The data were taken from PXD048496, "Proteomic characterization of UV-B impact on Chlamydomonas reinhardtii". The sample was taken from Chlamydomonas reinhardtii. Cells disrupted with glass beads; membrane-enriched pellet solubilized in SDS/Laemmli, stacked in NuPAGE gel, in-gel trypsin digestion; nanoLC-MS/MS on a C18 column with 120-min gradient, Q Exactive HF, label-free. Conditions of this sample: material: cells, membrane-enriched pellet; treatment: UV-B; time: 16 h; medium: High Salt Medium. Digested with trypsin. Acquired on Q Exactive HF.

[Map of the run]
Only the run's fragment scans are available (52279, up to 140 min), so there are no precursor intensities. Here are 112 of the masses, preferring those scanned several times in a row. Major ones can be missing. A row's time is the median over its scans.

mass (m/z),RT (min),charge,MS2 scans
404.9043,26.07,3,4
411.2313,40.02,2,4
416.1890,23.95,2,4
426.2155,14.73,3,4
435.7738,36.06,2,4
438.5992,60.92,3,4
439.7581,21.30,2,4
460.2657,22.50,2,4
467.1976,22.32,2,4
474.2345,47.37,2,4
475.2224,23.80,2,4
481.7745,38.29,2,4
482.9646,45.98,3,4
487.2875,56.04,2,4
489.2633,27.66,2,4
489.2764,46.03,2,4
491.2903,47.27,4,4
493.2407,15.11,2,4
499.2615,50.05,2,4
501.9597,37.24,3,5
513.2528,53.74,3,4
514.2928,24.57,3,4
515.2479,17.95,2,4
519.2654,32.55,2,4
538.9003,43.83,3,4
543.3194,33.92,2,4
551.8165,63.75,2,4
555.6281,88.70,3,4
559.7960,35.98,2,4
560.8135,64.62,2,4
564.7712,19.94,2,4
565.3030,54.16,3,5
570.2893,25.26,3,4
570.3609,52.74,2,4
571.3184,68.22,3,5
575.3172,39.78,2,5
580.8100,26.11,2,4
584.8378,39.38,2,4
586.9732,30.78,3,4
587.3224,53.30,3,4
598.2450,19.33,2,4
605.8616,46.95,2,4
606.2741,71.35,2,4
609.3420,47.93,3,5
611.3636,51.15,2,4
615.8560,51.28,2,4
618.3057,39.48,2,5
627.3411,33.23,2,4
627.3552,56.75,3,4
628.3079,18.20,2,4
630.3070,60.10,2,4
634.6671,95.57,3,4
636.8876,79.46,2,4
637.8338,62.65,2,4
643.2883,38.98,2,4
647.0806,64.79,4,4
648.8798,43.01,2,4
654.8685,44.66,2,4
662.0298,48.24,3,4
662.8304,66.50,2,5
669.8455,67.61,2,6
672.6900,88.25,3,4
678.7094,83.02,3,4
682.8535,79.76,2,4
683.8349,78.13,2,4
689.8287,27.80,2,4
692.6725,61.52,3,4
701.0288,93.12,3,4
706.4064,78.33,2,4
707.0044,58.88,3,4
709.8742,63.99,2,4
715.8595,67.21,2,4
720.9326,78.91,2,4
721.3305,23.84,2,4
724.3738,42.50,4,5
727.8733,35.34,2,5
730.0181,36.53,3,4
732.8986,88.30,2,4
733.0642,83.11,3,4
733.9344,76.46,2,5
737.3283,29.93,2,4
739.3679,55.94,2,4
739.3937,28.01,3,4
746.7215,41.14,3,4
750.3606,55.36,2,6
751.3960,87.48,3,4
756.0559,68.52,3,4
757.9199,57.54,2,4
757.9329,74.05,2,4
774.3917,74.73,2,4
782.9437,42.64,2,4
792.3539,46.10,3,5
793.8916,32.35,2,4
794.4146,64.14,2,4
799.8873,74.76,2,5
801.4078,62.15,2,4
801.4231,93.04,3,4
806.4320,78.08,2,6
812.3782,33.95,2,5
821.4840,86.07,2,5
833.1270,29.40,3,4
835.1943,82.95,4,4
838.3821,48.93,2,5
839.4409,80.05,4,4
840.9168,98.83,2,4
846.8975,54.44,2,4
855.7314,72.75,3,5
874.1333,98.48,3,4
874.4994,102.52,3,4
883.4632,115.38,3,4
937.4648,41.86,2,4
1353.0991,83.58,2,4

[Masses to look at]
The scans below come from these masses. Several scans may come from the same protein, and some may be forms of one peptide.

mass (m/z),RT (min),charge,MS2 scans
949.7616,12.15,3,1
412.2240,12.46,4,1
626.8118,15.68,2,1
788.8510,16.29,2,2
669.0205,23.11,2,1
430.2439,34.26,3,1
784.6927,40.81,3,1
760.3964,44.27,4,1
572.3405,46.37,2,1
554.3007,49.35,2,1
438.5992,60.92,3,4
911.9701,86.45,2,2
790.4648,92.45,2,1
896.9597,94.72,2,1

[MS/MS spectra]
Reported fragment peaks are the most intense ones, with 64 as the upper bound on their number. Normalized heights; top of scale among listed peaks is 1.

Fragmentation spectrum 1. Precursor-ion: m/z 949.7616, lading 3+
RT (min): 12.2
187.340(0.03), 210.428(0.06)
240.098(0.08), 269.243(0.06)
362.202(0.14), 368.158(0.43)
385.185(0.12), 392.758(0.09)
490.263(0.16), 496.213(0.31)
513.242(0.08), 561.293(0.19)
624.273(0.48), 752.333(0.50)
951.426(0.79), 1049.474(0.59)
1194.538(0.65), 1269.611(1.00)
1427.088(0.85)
Suggested sequence: [Gln->pyro-Glu]-QQQQQQQAATAAAGSSSGSSGGSEAAGASGAK (fairly confident, 90%)
From: Mce/MlaD domain-containing protein (CHLRE_09g395028v5, A0A2K3DEI5)
What each peak is:
187.340(0.03) <unassigned>, 210.428(0.06) <unassigned>
240.098(0.08) <b2+>, 269.243(0.06) <unassigned>
362.202(0.14) <y4+>, 368.158(0.43) <b3+>
385.185(0.12) <int QQQ>, 392.758(0.09) <unassigned>
490.263(0.16) <y6+>, 496.213(0.31) <b4+>
513.242(0.08) <int QQQQ>, 561.293(0.19) <y7+>
624.273(0.48) <b5+>, 752.333(0.50) <b6+>
951.426(0.79) <b8+>, 1049.474(0.59) <y13+>
1194.538(0.65) <b11+>, 1269.611(1.00) <unassigned>
1427.088(0.85) <unassigned>

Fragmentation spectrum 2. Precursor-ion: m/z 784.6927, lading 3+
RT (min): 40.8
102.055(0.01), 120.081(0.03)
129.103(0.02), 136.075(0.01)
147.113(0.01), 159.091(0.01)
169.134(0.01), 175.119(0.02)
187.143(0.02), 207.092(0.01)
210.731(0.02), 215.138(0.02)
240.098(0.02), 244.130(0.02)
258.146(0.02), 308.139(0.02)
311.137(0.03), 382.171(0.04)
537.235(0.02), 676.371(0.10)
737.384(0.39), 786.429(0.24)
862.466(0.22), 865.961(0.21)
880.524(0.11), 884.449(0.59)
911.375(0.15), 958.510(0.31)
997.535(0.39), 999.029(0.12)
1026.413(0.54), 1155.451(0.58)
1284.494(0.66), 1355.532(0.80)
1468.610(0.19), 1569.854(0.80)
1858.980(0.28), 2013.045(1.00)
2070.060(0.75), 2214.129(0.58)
Suggested sequence: [Gln->pyro-Glu]-QQAAREEDDEEALFFADKEK (confident, 99%)
From: Era-type G domain-containing protein (CHLRE_02g141706v5, A0A2K3E4B6)
What each peak is:
102.055(0.01) <imm E>, 120.081(0.03) <imm F>
129.103(0.02) <y1-H2O+>, 136.075(0.01) <unassigned>
147.113(0.01) <y1+>, 159.091(0.01) <unassigned>
169.134(0.01) <unassigned>, 175.119(0.02) <unassigned>
187.143(0.02) <unassigned>, 207.092(0.01) <unassigned>
210.731(0.02) <unassigned>, 215.138(0.02) <unassigned>
240.098(0.02) <b2+>, 244.130(0.02) <int DK>
258.146(0.02) <y2-H2O+>, 308.139(0.02) <unassigned>
311.137(0.03) <b3+>, 382.171(0.04) <b4+>
537.235(0.02) <unassigned>, 676.371(0.10) <unassigned>
737.384(0.39) <y6+>, 786.429(0.24) <unassigned>
862.466(0.22) <unassigned>, 865.961(0.21) <unassigned>
880.524(0.11) <unassigned>, 884.449(0.59) <y7+>
911.375(0.15) <b8+>, 958.510(0.31) <unassigned>
997.535(0.39) <y8+>, 999.029(0.12) <unassigned>
1026.413(0.54) <b9+>, 1155.451(0.58) <b10+>
1284.494(0.66) <b11+>, 1355.532(0.80) <b12+>
1468.610(0.19) <b13+>, 1569.854(0.80) <unassigned>
1858.980(0.28) <unassigned>, 2013.045(1.00) <unassigned>
2070.060(0.75) <unassigned>, 2214.129(0.58) <unassigned>

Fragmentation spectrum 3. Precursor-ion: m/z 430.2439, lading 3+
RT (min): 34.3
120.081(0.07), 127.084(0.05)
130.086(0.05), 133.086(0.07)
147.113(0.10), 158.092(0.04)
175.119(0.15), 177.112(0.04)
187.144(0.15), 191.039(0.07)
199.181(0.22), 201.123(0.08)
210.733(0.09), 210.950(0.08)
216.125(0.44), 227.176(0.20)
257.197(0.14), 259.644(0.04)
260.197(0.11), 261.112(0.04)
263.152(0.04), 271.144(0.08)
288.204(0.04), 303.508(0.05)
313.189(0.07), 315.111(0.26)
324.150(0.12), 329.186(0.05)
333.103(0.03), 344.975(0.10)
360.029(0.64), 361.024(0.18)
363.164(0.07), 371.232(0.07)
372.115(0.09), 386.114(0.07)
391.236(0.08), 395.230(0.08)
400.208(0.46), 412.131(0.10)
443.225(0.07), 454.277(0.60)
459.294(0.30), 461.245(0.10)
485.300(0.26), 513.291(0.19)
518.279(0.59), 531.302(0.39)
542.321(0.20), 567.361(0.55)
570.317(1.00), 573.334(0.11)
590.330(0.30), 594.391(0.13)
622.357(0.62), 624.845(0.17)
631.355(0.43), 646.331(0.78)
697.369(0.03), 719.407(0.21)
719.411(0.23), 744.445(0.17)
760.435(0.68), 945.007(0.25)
Suggested sequence: RWGLGPYAQIK (confident, 99%)
From: Uncharacterized protein (CHLRE_03g172950v5, A0A2K3DX78)
What each peak is:
120.081(0.07) <unassigned>, 127.084(0.05) <unassigned>
130.086(0.05) <y1-NH3+>, 133.086(0.07) <unassigned>
147.113(0.10) <y1+>, 158.092(0.04) <unassigned>
175.119(0.15) <unassigned>, 177.112(0.04) <unassigned>
187.144(0.15) <unassigned>, 191.039(0.07) <unassigned>
199.181(0.22) <unassigned>, 201.123(0.08) <unassigned>
210.733(0.09) <unassigned>, 210.950(0.08) <unassigned>
216.125(0.44) <unassigned>, 227.176(0.20) <unassigned>
257.197(0.14) <unassigned>, 259.644(0.04) <unassigned>
260.197(0.11) <y2+>, 261.112(0.04) <unassigned>
263.152(0.04) <unassigned>, 271.144(0.08) <unassigned>
288.204(0.04) <unassigned>, 303.508(0.05) <unassigned>
313.189(0.07) <int AQI>, 315.111(0.26) <unassigned>
324.150(0.12) <unassigned>, 329.186(0.05) <unassigned>
333.103(0.03) <unassigned>, 344.975(0.10) <unassigned>
360.029(0.64) <unassigned>, 361.024(0.18) <unassigned>
363.164(0.07) <int YAQ>, 371.232(0.07) <y3-NH3+>
372.115(0.09) <unassigned>, 386.114(0.07) <unassigned>
391.236(0.08) <unassigned>, 395.230(0.08) <unassigned>
400.208(0.46) <b3+>, 412.131(0.10) <unassigned>
443.225(0.07) <unassigned>, 454.277(0.60) <unassigned>
459.294(0.30) <y4+>, 461.245(0.10) <unassigned>
485.300(0.26) <a4+>, 513.291(0.19) <b4+>
518.279(0.59) <unassigned>, 531.302(0.39) <unassigned>
542.321(0.20) <a5+>, 567.361(0.55) <unassigned>
570.317(1.00) <b5+>, 573.334(0.11) <unassigned>
590.330(0.30) <unassigned>, 594.391(0.13) <unassigned>
622.357(0.62) <y5+>, 624.845(0.17) <unassigned>
631.355(0.43) <unassigned>, 646.331(0.78) <unassigned>
697.369(0.03) <unassigned>, 719.407(0.21) <y6+>
719.411(0.23) <unassigned>, 744.445(0.17) <unassigned>
760.435(0.68) <unassigned>, 945.007(0.25) <unassigned>

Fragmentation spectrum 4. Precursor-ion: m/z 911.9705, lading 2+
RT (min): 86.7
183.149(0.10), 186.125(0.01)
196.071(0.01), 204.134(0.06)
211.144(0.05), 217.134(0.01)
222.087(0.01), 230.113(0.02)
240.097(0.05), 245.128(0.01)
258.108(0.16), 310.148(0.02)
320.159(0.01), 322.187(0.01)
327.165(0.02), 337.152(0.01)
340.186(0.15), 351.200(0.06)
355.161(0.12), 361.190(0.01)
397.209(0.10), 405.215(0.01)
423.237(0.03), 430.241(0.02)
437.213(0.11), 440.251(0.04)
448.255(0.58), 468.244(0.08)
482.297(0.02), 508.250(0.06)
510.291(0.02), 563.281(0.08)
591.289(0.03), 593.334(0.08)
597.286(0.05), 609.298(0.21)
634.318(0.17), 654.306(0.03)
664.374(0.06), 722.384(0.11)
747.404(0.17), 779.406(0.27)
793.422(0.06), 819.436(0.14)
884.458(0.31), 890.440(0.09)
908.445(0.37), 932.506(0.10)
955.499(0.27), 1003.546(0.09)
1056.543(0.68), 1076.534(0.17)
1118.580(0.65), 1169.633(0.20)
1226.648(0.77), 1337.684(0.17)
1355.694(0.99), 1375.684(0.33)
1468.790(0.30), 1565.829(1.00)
Suggested sequence: [Formyl]-TQPIEGLTAHLADPFGK (fairly confident, 90%)
From: Chlorophyll a-b binding protein, chloroplastic (Q8S567)
What each peak is:
183.149(0.10) <int PI-CO>, 186.125(0.01) <y2-H2O+>
196.071(0.01) <unassigned>, 204.134(0.06) <y2+>
211.144(0.05) <int PI>, 217.134(0.01) <int PF-CO>
222.087(0.01) <unassigned>, 230.113(0.02) <a2+>
240.097(0.05) <b2-H2O+>, 245.128(0.01) <int PF>
258.108(0.16) <b2+>, 310.148(0.02) <int TAH>
320.159(0.01) <unassigned>, 322.187(0.01) <int AHL>
327.165(0.02) <a3+>, 337.152(0.01) <b3-H2O+>
340.186(0.15) <int PIE>, 351.200(0.06) <y3+>
355.161(0.12) <b3+>, 361.190(0.01) <unassigned>
397.209(0.10) <int PIEG>, 405.215(0.01) <unassigned>
423.237(0.03) <int LTAH>, 430.241(0.02) <y4-H2O+>
437.213(0.11) <int HLAD>, 440.251(0.04) <a4+>
448.255(0.58) <y4+>, 468.244(0.08) <b4+>
482.297(0.02) <unassigned>, 508.250(0.06) <unassigned>
510.291(0.02) <int PIEGL>, 563.281(0.08) <y5+>
591.289(0.03) <unassigned>, 593.334(0.08) <unassigned>
597.286(0.05) <b5+>, 609.298(0.21) <unassigned>
634.318(0.17) <y6+>, 654.306(0.03) <b6+>
664.374(0.06) <unassigned>, 722.384(0.11) <unassigned>
747.404(0.17) <y7+>, 779.406(0.27) <unassigned>
793.422(0.06) <unassigned>, 819.436(0.14) <unassigned>
884.458(0.31) <y8+>, 890.440(0.09) <unassigned>
908.445(0.37) <unassigned>, 932.506(0.10) <unassigned>
955.499(0.27) <y9+>, 1003.546(0.09) <unassigned>
1056.543(0.68) <y10+>, 1076.534(0.17) <b10+>
1118.580(0.65) <unassigned>, 1169.633(0.20) <y11+>
1226.648(0.77) <y12+>, 1337.684(0.17) <y13-H2O+>
1355.694(0.99) <y13+>, 1375.684(0.33) <b13+>
1468.790(0.30) <y14+>, 1565.829(1.00) <y15+>

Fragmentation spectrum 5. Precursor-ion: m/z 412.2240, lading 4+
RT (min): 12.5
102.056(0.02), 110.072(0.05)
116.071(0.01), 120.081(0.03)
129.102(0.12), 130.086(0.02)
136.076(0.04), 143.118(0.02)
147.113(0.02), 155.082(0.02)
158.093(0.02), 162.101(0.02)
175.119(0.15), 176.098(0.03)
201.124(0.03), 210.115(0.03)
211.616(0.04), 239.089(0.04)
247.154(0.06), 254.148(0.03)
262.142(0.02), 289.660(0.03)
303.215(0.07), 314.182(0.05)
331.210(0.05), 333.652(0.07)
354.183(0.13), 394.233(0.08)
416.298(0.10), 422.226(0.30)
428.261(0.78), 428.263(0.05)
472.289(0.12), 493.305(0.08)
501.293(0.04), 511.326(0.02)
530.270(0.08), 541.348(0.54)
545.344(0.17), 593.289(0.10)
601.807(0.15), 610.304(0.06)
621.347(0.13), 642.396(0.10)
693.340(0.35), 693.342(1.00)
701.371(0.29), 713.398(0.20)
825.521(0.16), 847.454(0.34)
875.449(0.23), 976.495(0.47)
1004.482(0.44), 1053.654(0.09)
Suggested sequence: [Formyl]-DRGPRPPAEPEIKR (fairly confident, 85%) / other (doubtful, 15%)
From: 2-oxoglutarate dehydrogenase, mitochondrial (CHLRE_12g537200v5, A0A2K3D581)
What each peak is:
102.056(0.02) <imm E>, 110.072(0.05) <unassigned>
116.071(0.01) <unassigned>, 120.081(0.03) <unassigned>
129.102(0.12) <unassigned>, 130.086(0.02) <unassigned>
136.076(0.04) <unassigned>, 143.118(0.02) <unassigned>
147.113(0.02) <unassigned>, 155.082(0.02) <unassigned>
158.093(0.02) <y1-NH3+>, 162.101(0.02) <unassigned>
175.119(0.15) <y1+>, 176.098(0.03) <unassigned>
201.124(0.03) <unassigned>, 210.115(0.03) <unassigned>
211.616(0.04) <unassigned>, 239.089(0.04) <unassigned>
247.154(0.06) <unassigned>, 254.148(0.03) <unassigned>
262.142(0.02) <unassigned>, 289.660(0.03) <unassigned>
303.215(0.07) <y2+>, 314.182(0.05) <unassigned>
331.210(0.05) <unassigned>, 333.652(0.07) <unassigned>
354.183(0.13) <b6++>, 394.233(0.08) <unassigned>
416.298(0.10) <y3+>, 422.226(0.30) <unassigned>
428.261(0.78) <unassigned>, 428.263(0.05) <unassigned>
472.289(0.12) <unassigned>, 493.305(0.08) <unassigned>
501.293(0.04) <unassigned>, 511.326(0.02) <unassigned>
530.270(0.08) <unassigned>, 541.348(0.54) <unassigned>
545.344(0.17) <y4+>, 593.289(0.10) <unassigned>
601.807(0.15) <unassigned>, 610.304(0.06) <b5+>
621.347(0.13) <unassigned>, 642.396(0.10) <y5+>
693.340(0.35) <unassigned>, 693.342(1.00) <unassigned>
701.371(0.29) <unassigned>, 713.398(0.20) <unassigned>
825.521(0.16) <unassigned>, 847.454(0.34) <a8+>
875.449(0.23) <b8+>, 976.495(0.47) <a9+>
1004.482(0.44) <b9+>, 1053.654(0.09) <unassigned>

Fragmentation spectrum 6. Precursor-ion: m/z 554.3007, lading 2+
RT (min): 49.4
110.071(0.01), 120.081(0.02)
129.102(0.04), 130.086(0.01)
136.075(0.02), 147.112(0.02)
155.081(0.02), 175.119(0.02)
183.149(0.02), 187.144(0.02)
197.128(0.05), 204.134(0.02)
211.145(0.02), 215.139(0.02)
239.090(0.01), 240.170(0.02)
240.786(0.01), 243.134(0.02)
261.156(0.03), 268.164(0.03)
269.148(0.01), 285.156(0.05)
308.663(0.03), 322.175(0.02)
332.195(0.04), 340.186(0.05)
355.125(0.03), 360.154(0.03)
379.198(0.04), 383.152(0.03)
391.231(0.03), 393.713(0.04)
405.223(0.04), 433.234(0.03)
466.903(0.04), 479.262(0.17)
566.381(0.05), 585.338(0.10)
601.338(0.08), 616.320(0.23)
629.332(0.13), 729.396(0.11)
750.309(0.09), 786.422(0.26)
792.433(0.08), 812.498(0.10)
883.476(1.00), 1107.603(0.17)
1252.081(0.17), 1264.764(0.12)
Suggested sequence: [Gln->pyro-Glu]-QLPGLHFAGGK (confident, 99%)
From: SAC domain-containing protein (CHLRE_09g388750v5, A0A2K3DDN4)
What each peak is:
110.071(0.01) <imm H>, 120.081(0.02) <imm F>
129.102(0.04) <y1-H2O+>, 130.086(0.01) <y1-NH3+>
136.075(0.02) <unassigned>, 147.112(0.02) <y1+>
155.081(0.02) <int PG>, 175.119(0.02) <unassigned>
183.149(0.02) <int LP-CO>, 187.144(0.02) <unassigned>
197.128(0.05) <a2+>, 204.134(0.02) <y2+>
211.145(0.02) <int LP>, 215.139(0.02) <unassigned>
239.090(0.01) <unassigned>, 240.170(0.02) <unassigned>
240.786(0.01) <unassigned>, 243.134(0.02) <unassigned>
261.156(0.03) <y3+>, 268.164(0.03) <int LPG>
269.148(0.01) <unassigned>, 285.156(0.05) <unassigned>
308.663(0.03) <y6++>, 322.175(0.02) <b3+>
332.195(0.04) <y4+>, 340.186(0.05) <unassigned>
355.125(0.03) <unassigned>, 360.154(0.03) <unassigned>
379.198(0.04) <b4+>, 383.152(0.03) <unassigned>
391.231(0.03) <unassigned>, 393.713(0.04) <y8++>
405.223(0.04) <int PGLH>, 433.234(0.03) <unassigned>
466.903(0.04) <unassigned>, 479.262(0.17) <y5+>
566.381(0.05) <unassigned>, 585.338(0.10) <unassigned>
601.338(0.08) <unassigned>, 616.320(0.23) <y6+>
629.332(0.13) <b6+>, 729.396(0.11) <y7+>
750.309(0.09) <unassigned>, 786.422(0.26) <y8+>
792.433(0.08) <unassigned>, 812.498(0.10) <unassigned>
883.476(1.00) <y9+>, 1107.603(0.17) <unassigned>
1252.081(0.17) <unassigned>, 1264.764(0.12) <unassigned>

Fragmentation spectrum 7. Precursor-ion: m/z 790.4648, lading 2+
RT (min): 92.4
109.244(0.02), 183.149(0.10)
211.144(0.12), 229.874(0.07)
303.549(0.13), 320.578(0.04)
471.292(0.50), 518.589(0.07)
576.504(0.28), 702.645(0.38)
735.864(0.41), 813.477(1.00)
Suggested sequence: GSIPLLWTQLPNIK (tentative, 60%) / other (tentative, 40%)
From: SAC domain-containing protein (CHLRE_09g388750v5, A0A2K3DDN4), if the peptide is right
What each peak is:
109.244(0.02) <unassigned>, 183.149(0.10) <int IP-CO>
211.144(0.12) <int IP>, 229.874(0.07) <unassigned>
303.549(0.13) <unassigned>, 320.578(0.04) <unassigned>
471.292(0.50) <y4+>, 518.589(0.07) <unassigned>
576.504(0.28) <unassigned>, 702.645(0.38) <unassigned>
735.864(0.41) <unassigned>, 813.477(1.00) <y7+>

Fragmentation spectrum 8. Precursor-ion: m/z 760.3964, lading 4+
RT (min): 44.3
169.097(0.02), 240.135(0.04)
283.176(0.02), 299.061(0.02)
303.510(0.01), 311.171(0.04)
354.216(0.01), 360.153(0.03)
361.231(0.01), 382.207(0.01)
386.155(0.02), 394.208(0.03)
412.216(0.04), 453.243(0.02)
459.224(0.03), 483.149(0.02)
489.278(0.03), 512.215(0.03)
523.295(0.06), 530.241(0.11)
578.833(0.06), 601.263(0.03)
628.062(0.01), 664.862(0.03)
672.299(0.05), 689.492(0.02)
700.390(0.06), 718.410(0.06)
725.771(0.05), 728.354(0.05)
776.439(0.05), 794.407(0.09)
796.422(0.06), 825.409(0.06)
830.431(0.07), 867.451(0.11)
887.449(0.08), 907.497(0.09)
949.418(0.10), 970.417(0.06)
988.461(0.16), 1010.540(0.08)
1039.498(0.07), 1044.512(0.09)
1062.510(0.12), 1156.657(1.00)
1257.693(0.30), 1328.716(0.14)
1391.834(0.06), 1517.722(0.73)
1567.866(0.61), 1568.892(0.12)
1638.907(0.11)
Suggested sequence: SLPDFVANGGASAAAAAPAAATPVEIKEEGKK (tentative, 60%) / other (tentative, 40%)
From: Uncharacterized protein (CHLRE_03g172950v5, A0A2K3DX78), if the peptide is right
What each peak is:
169.097(0.02) <int AP>, 240.135(0.04) <int AAP>
283.176(0.02) <unassigned>, 299.061(0.02) <unassigned>
303.510(0.01) <unassigned>, 311.171(0.04) <int AAAP>
354.216(0.01) <unassigned>, 360.153(0.03) <int PDF>
361.231(0.01) <unassigned>, 382.207(0.01) <unassigned>
386.155(0.02) <unassigned>, 394.208(0.03) <unassigned>
412.216(0.04) <int PAAAT>, 453.243(0.02) <unassigned>
459.224(0.03) <int PDFV>, 483.149(0.02) <unassigned>
489.278(0.03) <unassigned>, 512.215(0.03) <unassigned>
523.295(0.06) <y15+++>, 530.241(0.11) <unassigned>
578.833(0.06) <y10++>, 601.263(0.03) <unassigned>
628.062(0.01) <unassigned>, 664.862(0.03) <unassigned>
672.299(0.05) <unassigned>, 689.492(0.02) <unassigned>
700.390(0.06) <y13++>, 718.410(0.06) <y6+>
725.771(0.05) <unassigned>, 728.354(0.05) <unassigned>
776.439(0.05) <unassigned>, 794.407(0.09) <unassigned>
796.422(0.06) <unassigned>, 825.409(0.06) <unassigned>
830.431(0.07) <unassigned>, 867.451(0.11) <unassigned>
887.449(0.08) <unassigned>, 907.497(0.09) <unassigned>
949.418(0.10) <unassigned>, 970.417(0.06) <unassigned>
988.461(0.16) <unassigned>, 1010.540(0.08) <unassigned>
1039.498(0.07) <unassigned>, 1044.512(0.09) <unassigned>
1062.510(0.12) <unassigned>, 1156.657(1.00) <y10+>
1257.693(0.30) <y11+>, 1328.716(0.14) <unassigned>
1391.834(0.06) <unassigned>, 1517.722(0.73) <unassigned>
1567.866(0.61) <y15+>, 1568.892(0.12) <unassigned>
1638.907(0.11) <y16+>

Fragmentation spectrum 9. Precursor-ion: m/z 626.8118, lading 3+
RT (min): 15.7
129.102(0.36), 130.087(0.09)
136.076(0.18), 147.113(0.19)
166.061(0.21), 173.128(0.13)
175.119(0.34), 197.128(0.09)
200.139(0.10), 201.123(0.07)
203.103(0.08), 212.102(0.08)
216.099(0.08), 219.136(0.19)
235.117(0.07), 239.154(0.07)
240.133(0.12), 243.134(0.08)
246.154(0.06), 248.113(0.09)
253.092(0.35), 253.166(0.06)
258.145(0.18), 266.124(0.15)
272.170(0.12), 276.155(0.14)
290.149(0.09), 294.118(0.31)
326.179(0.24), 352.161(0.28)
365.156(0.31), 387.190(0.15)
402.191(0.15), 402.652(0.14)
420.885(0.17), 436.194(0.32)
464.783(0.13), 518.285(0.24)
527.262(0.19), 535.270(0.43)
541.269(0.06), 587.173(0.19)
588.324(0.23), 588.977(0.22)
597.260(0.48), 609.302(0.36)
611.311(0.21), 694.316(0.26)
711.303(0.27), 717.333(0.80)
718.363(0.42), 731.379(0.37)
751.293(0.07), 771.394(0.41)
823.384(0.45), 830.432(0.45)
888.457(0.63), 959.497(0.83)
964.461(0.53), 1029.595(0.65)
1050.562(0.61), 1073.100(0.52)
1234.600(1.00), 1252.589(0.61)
Suggested sequence: not identified

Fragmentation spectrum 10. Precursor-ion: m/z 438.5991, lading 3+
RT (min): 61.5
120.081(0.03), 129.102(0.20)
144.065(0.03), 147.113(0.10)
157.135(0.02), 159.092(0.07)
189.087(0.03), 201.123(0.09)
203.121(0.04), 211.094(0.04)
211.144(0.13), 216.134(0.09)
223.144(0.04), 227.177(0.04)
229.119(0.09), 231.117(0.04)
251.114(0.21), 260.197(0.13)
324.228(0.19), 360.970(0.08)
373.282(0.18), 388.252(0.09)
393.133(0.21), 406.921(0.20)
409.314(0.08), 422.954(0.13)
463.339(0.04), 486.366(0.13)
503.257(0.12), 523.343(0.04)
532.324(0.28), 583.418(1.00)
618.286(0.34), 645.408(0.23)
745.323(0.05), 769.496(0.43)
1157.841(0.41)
Suggested sequence: LDTSKWPLLLK (confident, 99%)
From: Uncharacterized protein (CHLRE_03g172950v5, A0A2K3DX78)
What each peak is:
120.081(0.03) <unassigned>, 129.102(0.20) <y1-H2O+>
144.065(0.03) <unassigned>, 147.113(0.10) <y1+>
157.135(0.02) <unassigned>, 159.092(0.07) <imm W>
189.087(0.03) <unassigned>, 201.123(0.09) <a2+>
203.121(0.04) <unassigned>, 211.094(0.04) <unassigned>
211.144(0.13) <unassigned>, 216.134(0.09) <unassigned>
223.144(0.04) <unassigned>, 227.177(0.04) <unassigned>
229.119(0.09) <b2+>, 231.117(0.04) <unassigned>
251.114(0.21) <unassigned>, 260.197(0.13) <y2+>
324.228(0.19) <int PLL>, 360.970(0.08) <unassigned>
373.282(0.18) <y3+>, 388.252(0.09) <unassigned>
393.133(0.21) <unassigned>, 406.921(0.20) <unassigned>
409.314(0.08) <unassigned>, 422.954(0.13) <unassigned>
463.339(0.04) <unassigned>, 486.366(0.13) <y4+>
503.257(0.12) <unassigned>, 523.343(0.04) <unassigned>
532.324(0.28) <unassigned>, 583.418(1.00) <y5+>
618.286(0.34) <unassigned>, 645.408(0.23) <unassigned>
745.323(0.05) <unassigned>, 769.496(0.43) <y6+>
1157.841(0.41) <unassigned>

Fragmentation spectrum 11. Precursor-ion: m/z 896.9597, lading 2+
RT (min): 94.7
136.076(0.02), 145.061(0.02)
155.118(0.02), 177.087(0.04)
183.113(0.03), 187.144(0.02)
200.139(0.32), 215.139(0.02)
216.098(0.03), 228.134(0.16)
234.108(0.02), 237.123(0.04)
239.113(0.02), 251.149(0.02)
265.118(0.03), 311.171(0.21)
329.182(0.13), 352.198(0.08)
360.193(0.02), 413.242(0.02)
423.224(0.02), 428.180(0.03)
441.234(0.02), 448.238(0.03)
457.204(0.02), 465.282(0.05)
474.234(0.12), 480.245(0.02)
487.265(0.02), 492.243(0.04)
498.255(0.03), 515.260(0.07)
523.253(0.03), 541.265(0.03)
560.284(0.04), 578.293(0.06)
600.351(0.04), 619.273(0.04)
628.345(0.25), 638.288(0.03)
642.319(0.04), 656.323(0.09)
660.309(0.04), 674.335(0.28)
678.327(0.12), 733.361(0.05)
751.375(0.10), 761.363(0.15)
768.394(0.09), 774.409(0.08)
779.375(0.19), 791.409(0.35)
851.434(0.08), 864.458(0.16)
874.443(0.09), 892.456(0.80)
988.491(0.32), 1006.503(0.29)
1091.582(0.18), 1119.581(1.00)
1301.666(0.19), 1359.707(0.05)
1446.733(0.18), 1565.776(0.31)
Suggested sequence: NITYYLTHLPETLGSA (confident, 99%)
From: Chlorophyll a-b binding protein, chloroplastic (Q8S567)
What each peak is:
136.076(0.02) <imm Y>, 145.061(0.02) <int GS>
155.118(0.02) <unassigned>, 177.087(0.04) <y2+>
183.113(0.03) <unassigned>, 187.144(0.02) <int IT-CO>
200.139(0.32) <a2+>, 215.139(0.02) <int IT>
216.098(0.03) <y3-H2O+>, 228.134(0.16) <b2+>
234.108(0.02) <y3+>, 237.123(0.04) <int TY-CO>
239.113(0.02) <int TH>, 251.149(0.02) <int HL>
265.118(0.03) <int TY>, 311.171(0.21) <b3-H2O+>
329.182(0.13) <b3+>, 352.198(0.08) <int LTH>
360.193(0.02) <unassigned>, 413.242(0.02) <unassigned>
423.224(0.02) <unassigned>, 428.180(0.03) <int TYY>
441.234(0.02) <int LPET>, 448.238(0.03) <y5+>
457.204(0.02) <unassigned>, 465.282(0.05) <int LTHL>
474.234(0.12) <b4-H2O+>, 480.245(0.02) <unassigned>
487.265(0.02) <unassigned>, 492.243(0.04) <b4+>
498.255(0.03) <int PETLG>, 515.260(0.07) <int YLTH>
523.253(0.03) <unassigned>, 541.265(0.03) <int ITYY>
560.284(0.04) <b9++>, 578.293(0.06) <unassigned>
600.351(0.04) <unassigned>, 619.273(0.04) <unassigned>
628.345(0.25) <unassigned>, 638.288(0.03) <b5-NH3+>
642.319(0.04) <unassigned>, 656.323(0.09) <y7-H2O+>
660.309(0.04) <unassigned>, 674.335(0.28) <y7+>
678.327(0.12) <unassigned>, 733.361(0.05) <unassigned>
751.375(0.10) <b6-NH3+>, 761.363(0.15) <unassigned>
768.394(0.09) <b6+>, 774.409(0.08) <unassigned>
779.375(0.19) <unassigned>, 791.409(0.35) <unassigned>
851.434(0.08) <b7-H2O+>, 864.458(0.16) <unassigned>
874.443(0.09) <unassigned>, 892.456(0.80) <unassigned>
988.491(0.32) <b8-H2O+>, 1006.503(0.29) <b8+>
1091.582(0.18) <a9+>, 1119.581(1.00) <b9+>
1301.666(0.19) <y12+>, 1359.707(0.05) <unassigned>
1446.733(0.18) <b12+>, 1565.776(0.31) <y14+>

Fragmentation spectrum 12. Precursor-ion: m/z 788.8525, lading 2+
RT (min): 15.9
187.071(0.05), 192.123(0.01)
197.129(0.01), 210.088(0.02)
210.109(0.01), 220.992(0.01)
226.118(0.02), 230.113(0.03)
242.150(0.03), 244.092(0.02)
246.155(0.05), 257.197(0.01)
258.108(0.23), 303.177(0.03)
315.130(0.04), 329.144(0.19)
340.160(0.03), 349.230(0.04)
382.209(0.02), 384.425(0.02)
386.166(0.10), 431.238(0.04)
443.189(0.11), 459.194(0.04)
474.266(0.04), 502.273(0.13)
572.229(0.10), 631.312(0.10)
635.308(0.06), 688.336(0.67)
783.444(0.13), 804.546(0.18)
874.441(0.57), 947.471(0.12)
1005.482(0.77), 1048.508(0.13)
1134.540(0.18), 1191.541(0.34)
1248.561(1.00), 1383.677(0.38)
Suggested sequence: [Formyl]-SAAAGGEMSVGEAQQR (fairly confident, 90%)
From: Uncharacterized protein (CHLRE_03g172950v5, A0A2K3DX78)
What each peak is:
187.071(0.05) <b2+>, 192.123(0.01) <unassigned>
197.129(0.01) <unassigned>, 210.088(0.02) <unassigned>
210.109(0.01) <unassigned>, 220.992(0.01) <unassigned>
226.118(0.02) <unassigned>, 230.113(0.03) <a3+>
242.150(0.03) <unassigned>, 244.092(0.02) <int GGE>
246.155(0.05) <unassigned>, 257.197(0.01) <unassigned>
258.108(0.23) <b3+>, 303.177(0.03) <y2+>
315.130(0.04) <int AGGE>, 329.144(0.19) <b4+>
340.160(0.03) <unassigned>, 349.230(0.04) <unassigned>
382.209(0.02) <unassigned>, 384.425(0.02) <unassigned>
386.166(0.10) <b5+>, 431.238(0.04) <y3+>
443.189(0.11) <b6+>, 459.194(0.04) <unassigned>
474.266(0.04) <unassigned>, 502.273(0.13) <y4+>
572.229(0.10) <b7+>, 631.312(0.10) <y5+>
635.308(0.06) <unassigned>, 688.336(0.67) <y6+>
783.444(0.13) <unassigned>, 804.546(0.18) <unassigned>
874.441(0.57) <y8+>, 947.471(0.12) <unassigned>
1005.482(0.77) <y9+>, 1048.508(0.13) <unassigned>
1134.540(0.18) <unassigned>, 1191.541(0.34) <y11+>
1248.561(1.00) <y12+>, 1383.677(0.38) <unassigned>

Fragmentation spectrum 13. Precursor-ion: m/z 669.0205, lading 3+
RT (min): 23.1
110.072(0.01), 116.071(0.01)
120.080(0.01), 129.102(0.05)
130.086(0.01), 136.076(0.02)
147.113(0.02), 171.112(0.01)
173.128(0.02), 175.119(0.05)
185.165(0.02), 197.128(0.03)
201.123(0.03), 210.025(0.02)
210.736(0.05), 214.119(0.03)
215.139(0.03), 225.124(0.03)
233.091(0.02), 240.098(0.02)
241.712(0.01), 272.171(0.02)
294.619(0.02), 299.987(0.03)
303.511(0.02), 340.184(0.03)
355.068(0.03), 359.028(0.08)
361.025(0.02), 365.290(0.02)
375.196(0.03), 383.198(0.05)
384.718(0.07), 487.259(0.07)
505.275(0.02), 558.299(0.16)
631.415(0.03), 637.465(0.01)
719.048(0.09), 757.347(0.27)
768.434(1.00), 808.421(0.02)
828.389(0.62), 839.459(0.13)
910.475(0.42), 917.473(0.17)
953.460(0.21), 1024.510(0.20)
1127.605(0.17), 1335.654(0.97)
Suggested sequence: IADRDADPVAAAAPLASPQR (fairly confident, 90%)
From: SAC domain-containing protein (CHLRE_09g388750v5, A0A2K3DDN4)
What each peak is:
110.072(0.01) <unassigned>, 116.071(0.01) <unassigned>
120.080(0.01) <unassigned>, 129.102(0.05) <unassigned>
130.086(0.01) <unassigned>, 136.076(0.02) <unassigned>
147.113(0.02) <unassigned>, 171.112(0.01) <int VA>
173.128(0.02) <unassigned>, 175.119(0.05) <y1+>
185.165(0.02) <unassigned>, 197.128(0.03) <int PV>
201.123(0.03) <unassigned>, 210.025(0.02) <unassigned>
210.736(0.05) <unassigned>, 214.119(0.03) <int AAA>
215.139(0.03) <unassigned>, 225.124(0.03) <unassigned>
233.091(0.02) <unassigned>, 240.098(0.02) <unassigned>
241.712(0.01) <unassigned>, 272.171(0.02) <unassigned>
294.619(0.02) <unassigned>, 299.987(0.03) <unassigned>
303.511(0.02) <unassigned>, 340.184(0.03) <unassigned>
355.068(0.03) <unassigned>, 359.028(0.08) <unassigned>
361.025(0.02) <unassigned>, 365.290(0.02) <unassigned>
375.196(0.03) <unassigned>, 383.198(0.05) <y3-NH3+>
384.718(0.07) <y7++>, 487.259(0.07) <y4+>
505.275(0.02) <unassigned>, 558.299(0.16) <y5+>
631.415(0.03) <unassigned>, 637.465(0.01) <unassigned>
719.048(0.09) <unassigned>, 757.347(0.27) <b7+>
768.434(1.00) <y7+>, 808.421(0.02) <unassigned>
828.389(0.62) <unassigned>, 839.459(0.13) <y8+>
910.475(0.42) <unassigned>, 917.473(0.17) <unassigned>
953.460(0.21) <b9+>, 1024.510(0.20) <b10+>
1127.605(0.17) <unassigned>, 1335.654(0.97) <unassigned>

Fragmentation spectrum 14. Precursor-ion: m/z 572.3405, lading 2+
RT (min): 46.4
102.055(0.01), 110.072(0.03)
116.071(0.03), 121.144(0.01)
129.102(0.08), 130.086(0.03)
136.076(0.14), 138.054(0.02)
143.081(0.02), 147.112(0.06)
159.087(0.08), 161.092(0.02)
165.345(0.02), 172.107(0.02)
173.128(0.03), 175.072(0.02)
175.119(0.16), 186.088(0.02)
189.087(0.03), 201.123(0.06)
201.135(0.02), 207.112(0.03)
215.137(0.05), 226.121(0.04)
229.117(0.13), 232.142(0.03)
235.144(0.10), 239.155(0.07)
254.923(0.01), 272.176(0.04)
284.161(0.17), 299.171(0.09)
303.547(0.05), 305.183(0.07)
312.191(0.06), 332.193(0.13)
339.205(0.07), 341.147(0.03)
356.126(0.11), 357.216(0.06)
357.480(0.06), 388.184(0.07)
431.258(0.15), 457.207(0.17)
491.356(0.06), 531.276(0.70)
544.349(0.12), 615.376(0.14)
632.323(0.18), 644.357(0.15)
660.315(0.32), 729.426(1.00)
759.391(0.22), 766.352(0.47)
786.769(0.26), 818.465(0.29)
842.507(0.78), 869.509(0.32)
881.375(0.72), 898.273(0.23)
Suggested sequence: STLINALVGQK (confident, 99%)
From: Era-type G domain-containing protein (CHLRE_02g141706v5, A0A2K3E4B6)
What each peak is:
102.055(0.01) <unassigned>, 110.072(0.03) <unassigned>
116.071(0.03) <unassigned>, 121.144(0.01) <unassigned>
129.102(0.08) <y1-H2O+>, 130.086(0.03) <y1-NH3+>
136.076(0.14) <unassigned>, 138.054(0.02) <unassigned>
143.081(0.02) <unassigned>, 147.112(0.06) <y1+>
159.087(0.08) <unassigned>, 161.092(0.02) <a2+>
165.345(0.02) <unassigned>, 172.107(0.02) <unassigned>
173.128(0.03) <unassigned>, 175.072(0.02) <unassigned>
175.119(0.16) <unassigned>, 186.088(0.02) <unassigned>
189.087(0.03) <b2+>, 201.123(0.06) <unassigned>
201.135(0.02) <unassigned>, 207.112(0.03) <unassigned>
215.137(0.05) <unassigned>, 226.121(0.04) <unassigned>
229.117(0.13) <unassigned>, 232.142(0.03) <unassigned>
235.144(0.10) <unassigned>, 239.155(0.07) <unassigned>
254.923(0.01) <unassigned>, 272.176(0.04) <unassigned>
284.161(0.17) <b3-H2O+>, 299.171(0.09) <int INA>
303.547(0.05) <unassigned>, 305.183(0.07) <unassigned>
312.191(0.06) <unassigned>, 332.193(0.13) <y3+>
339.205(0.07) <unassigned>, 341.147(0.03) <unassigned>
356.126(0.11) <unassigned>, 357.216(0.06) <unassigned>
357.480(0.06) <unassigned>, 388.184(0.07) <unassigned>
431.258(0.15) <y4+>, 457.207(0.17) <unassigned>
491.356(0.06) <unassigned>, 531.276(0.70) <unassigned>
544.349(0.12) <y5+>, 615.376(0.14) <y6+>
632.323(0.18) <unassigned>, 644.357(0.15) <unassigned>
660.315(0.32) <unassigned>, 729.426(1.00) <y7+>
759.391(0.22) <unassigned>, 766.352(0.47) <unassigned>
786.769(0.26) <unassigned>, 818.465(0.29) <unassigned>
842.507(0.78) <y8+>, 869.509(0.32) <b9+>
881.375(0.72) <unassigned>, 898.273(0.23) <unassigned>

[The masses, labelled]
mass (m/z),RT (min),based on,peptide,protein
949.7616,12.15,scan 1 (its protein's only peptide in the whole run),[Gln->pyro-Glu]-QQQQQQQAATAAAGSSSGSSGGSEAAGASGAK,Mce/MlaD domain-containing protein (A0A2K3DEI5) (rests on one peptide)
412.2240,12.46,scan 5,[Formyl]-DRGPRPPAEPEIKR,"2-oxoglutarate dehydrogenase, mitochondrial (A0A2K3D581)"
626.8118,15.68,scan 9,unassigned,-
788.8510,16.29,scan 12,[Formyl]-SAAAGGEMSVGEAQQR,Uncharacterized protein (A0A2K3DX78)
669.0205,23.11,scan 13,IADRDADPVAAAAPLASPQR,SAC domain-containing protein (A0A2K3DDN4)
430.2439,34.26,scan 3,RWGLGPYAQIK,Uncharacterized protein (A0A2K3DX78)
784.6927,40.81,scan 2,[Gln->pyro-Glu]-QQAAREEDDEEALFFADKEK,Era-type G domain-containing protein (A0A2K3E4B6)
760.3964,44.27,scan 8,SLPDFVANGGASAAAAAPAAATPVEIKEEGKK (uncertain),"Uncharacterized protein (A0A2K3DX78), if the peptide is right"
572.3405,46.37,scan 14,STLINALVGQK,Era-type G domain-containing protein (A0A2K3E4B6)
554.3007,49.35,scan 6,[Gln->pyro-Glu]-QLPGLHFAGGK,SAC domain-containing protein (A0A2K3DDN4)
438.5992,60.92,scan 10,LDTSKWPLLLK,Uncharacterized protein (A0A2K3DX78)
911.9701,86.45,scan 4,[Formyl]-TQPIEGLTAHLADPFGK,"Chlorophyll a-b binding protein, chloroplastic (Q8S567)"
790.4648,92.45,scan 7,GSIPLLWTQLPNIK (uncertain),"SAC domain-containing protein (A0A2K3DDN4), if the peptide is right"
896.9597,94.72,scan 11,NITYYLTHLPETLGSA,"Chlorophyll a-b binding protein, chloroplastic (Q8S567)"

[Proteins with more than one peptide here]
- Scans 2 and 14: 2 peptides of Era-type G domain-containing protein (CHLRE_02g141706v5, A0A2K3E4B6). These scans cover residues 108-127 and 172-182 of its 467 residues.
- Scans 3, 10 and 12: 3 peptides of Uncharacterized protein (CHLRE_03g172950v5, A0A2K3DX78). These scans cover residues 18-33, 47-57 and 382-392 of its 525 residues. Scan 8 may belong here too.
- Scans 4 and 11: 2 peptides of Chlorophyll a-b binding protein, chloroplastic (Q8S567). These scans cover residues 181-213 of its 222 residues.
- Scans 6 and 13: 2 peptides of SAC domain-containing protein (CHLRE_09g388750v5, A0A2K3DDN4). These scans cover residues 150-169 and 203-213 of its 640 residues. Scan 7 may belong here too.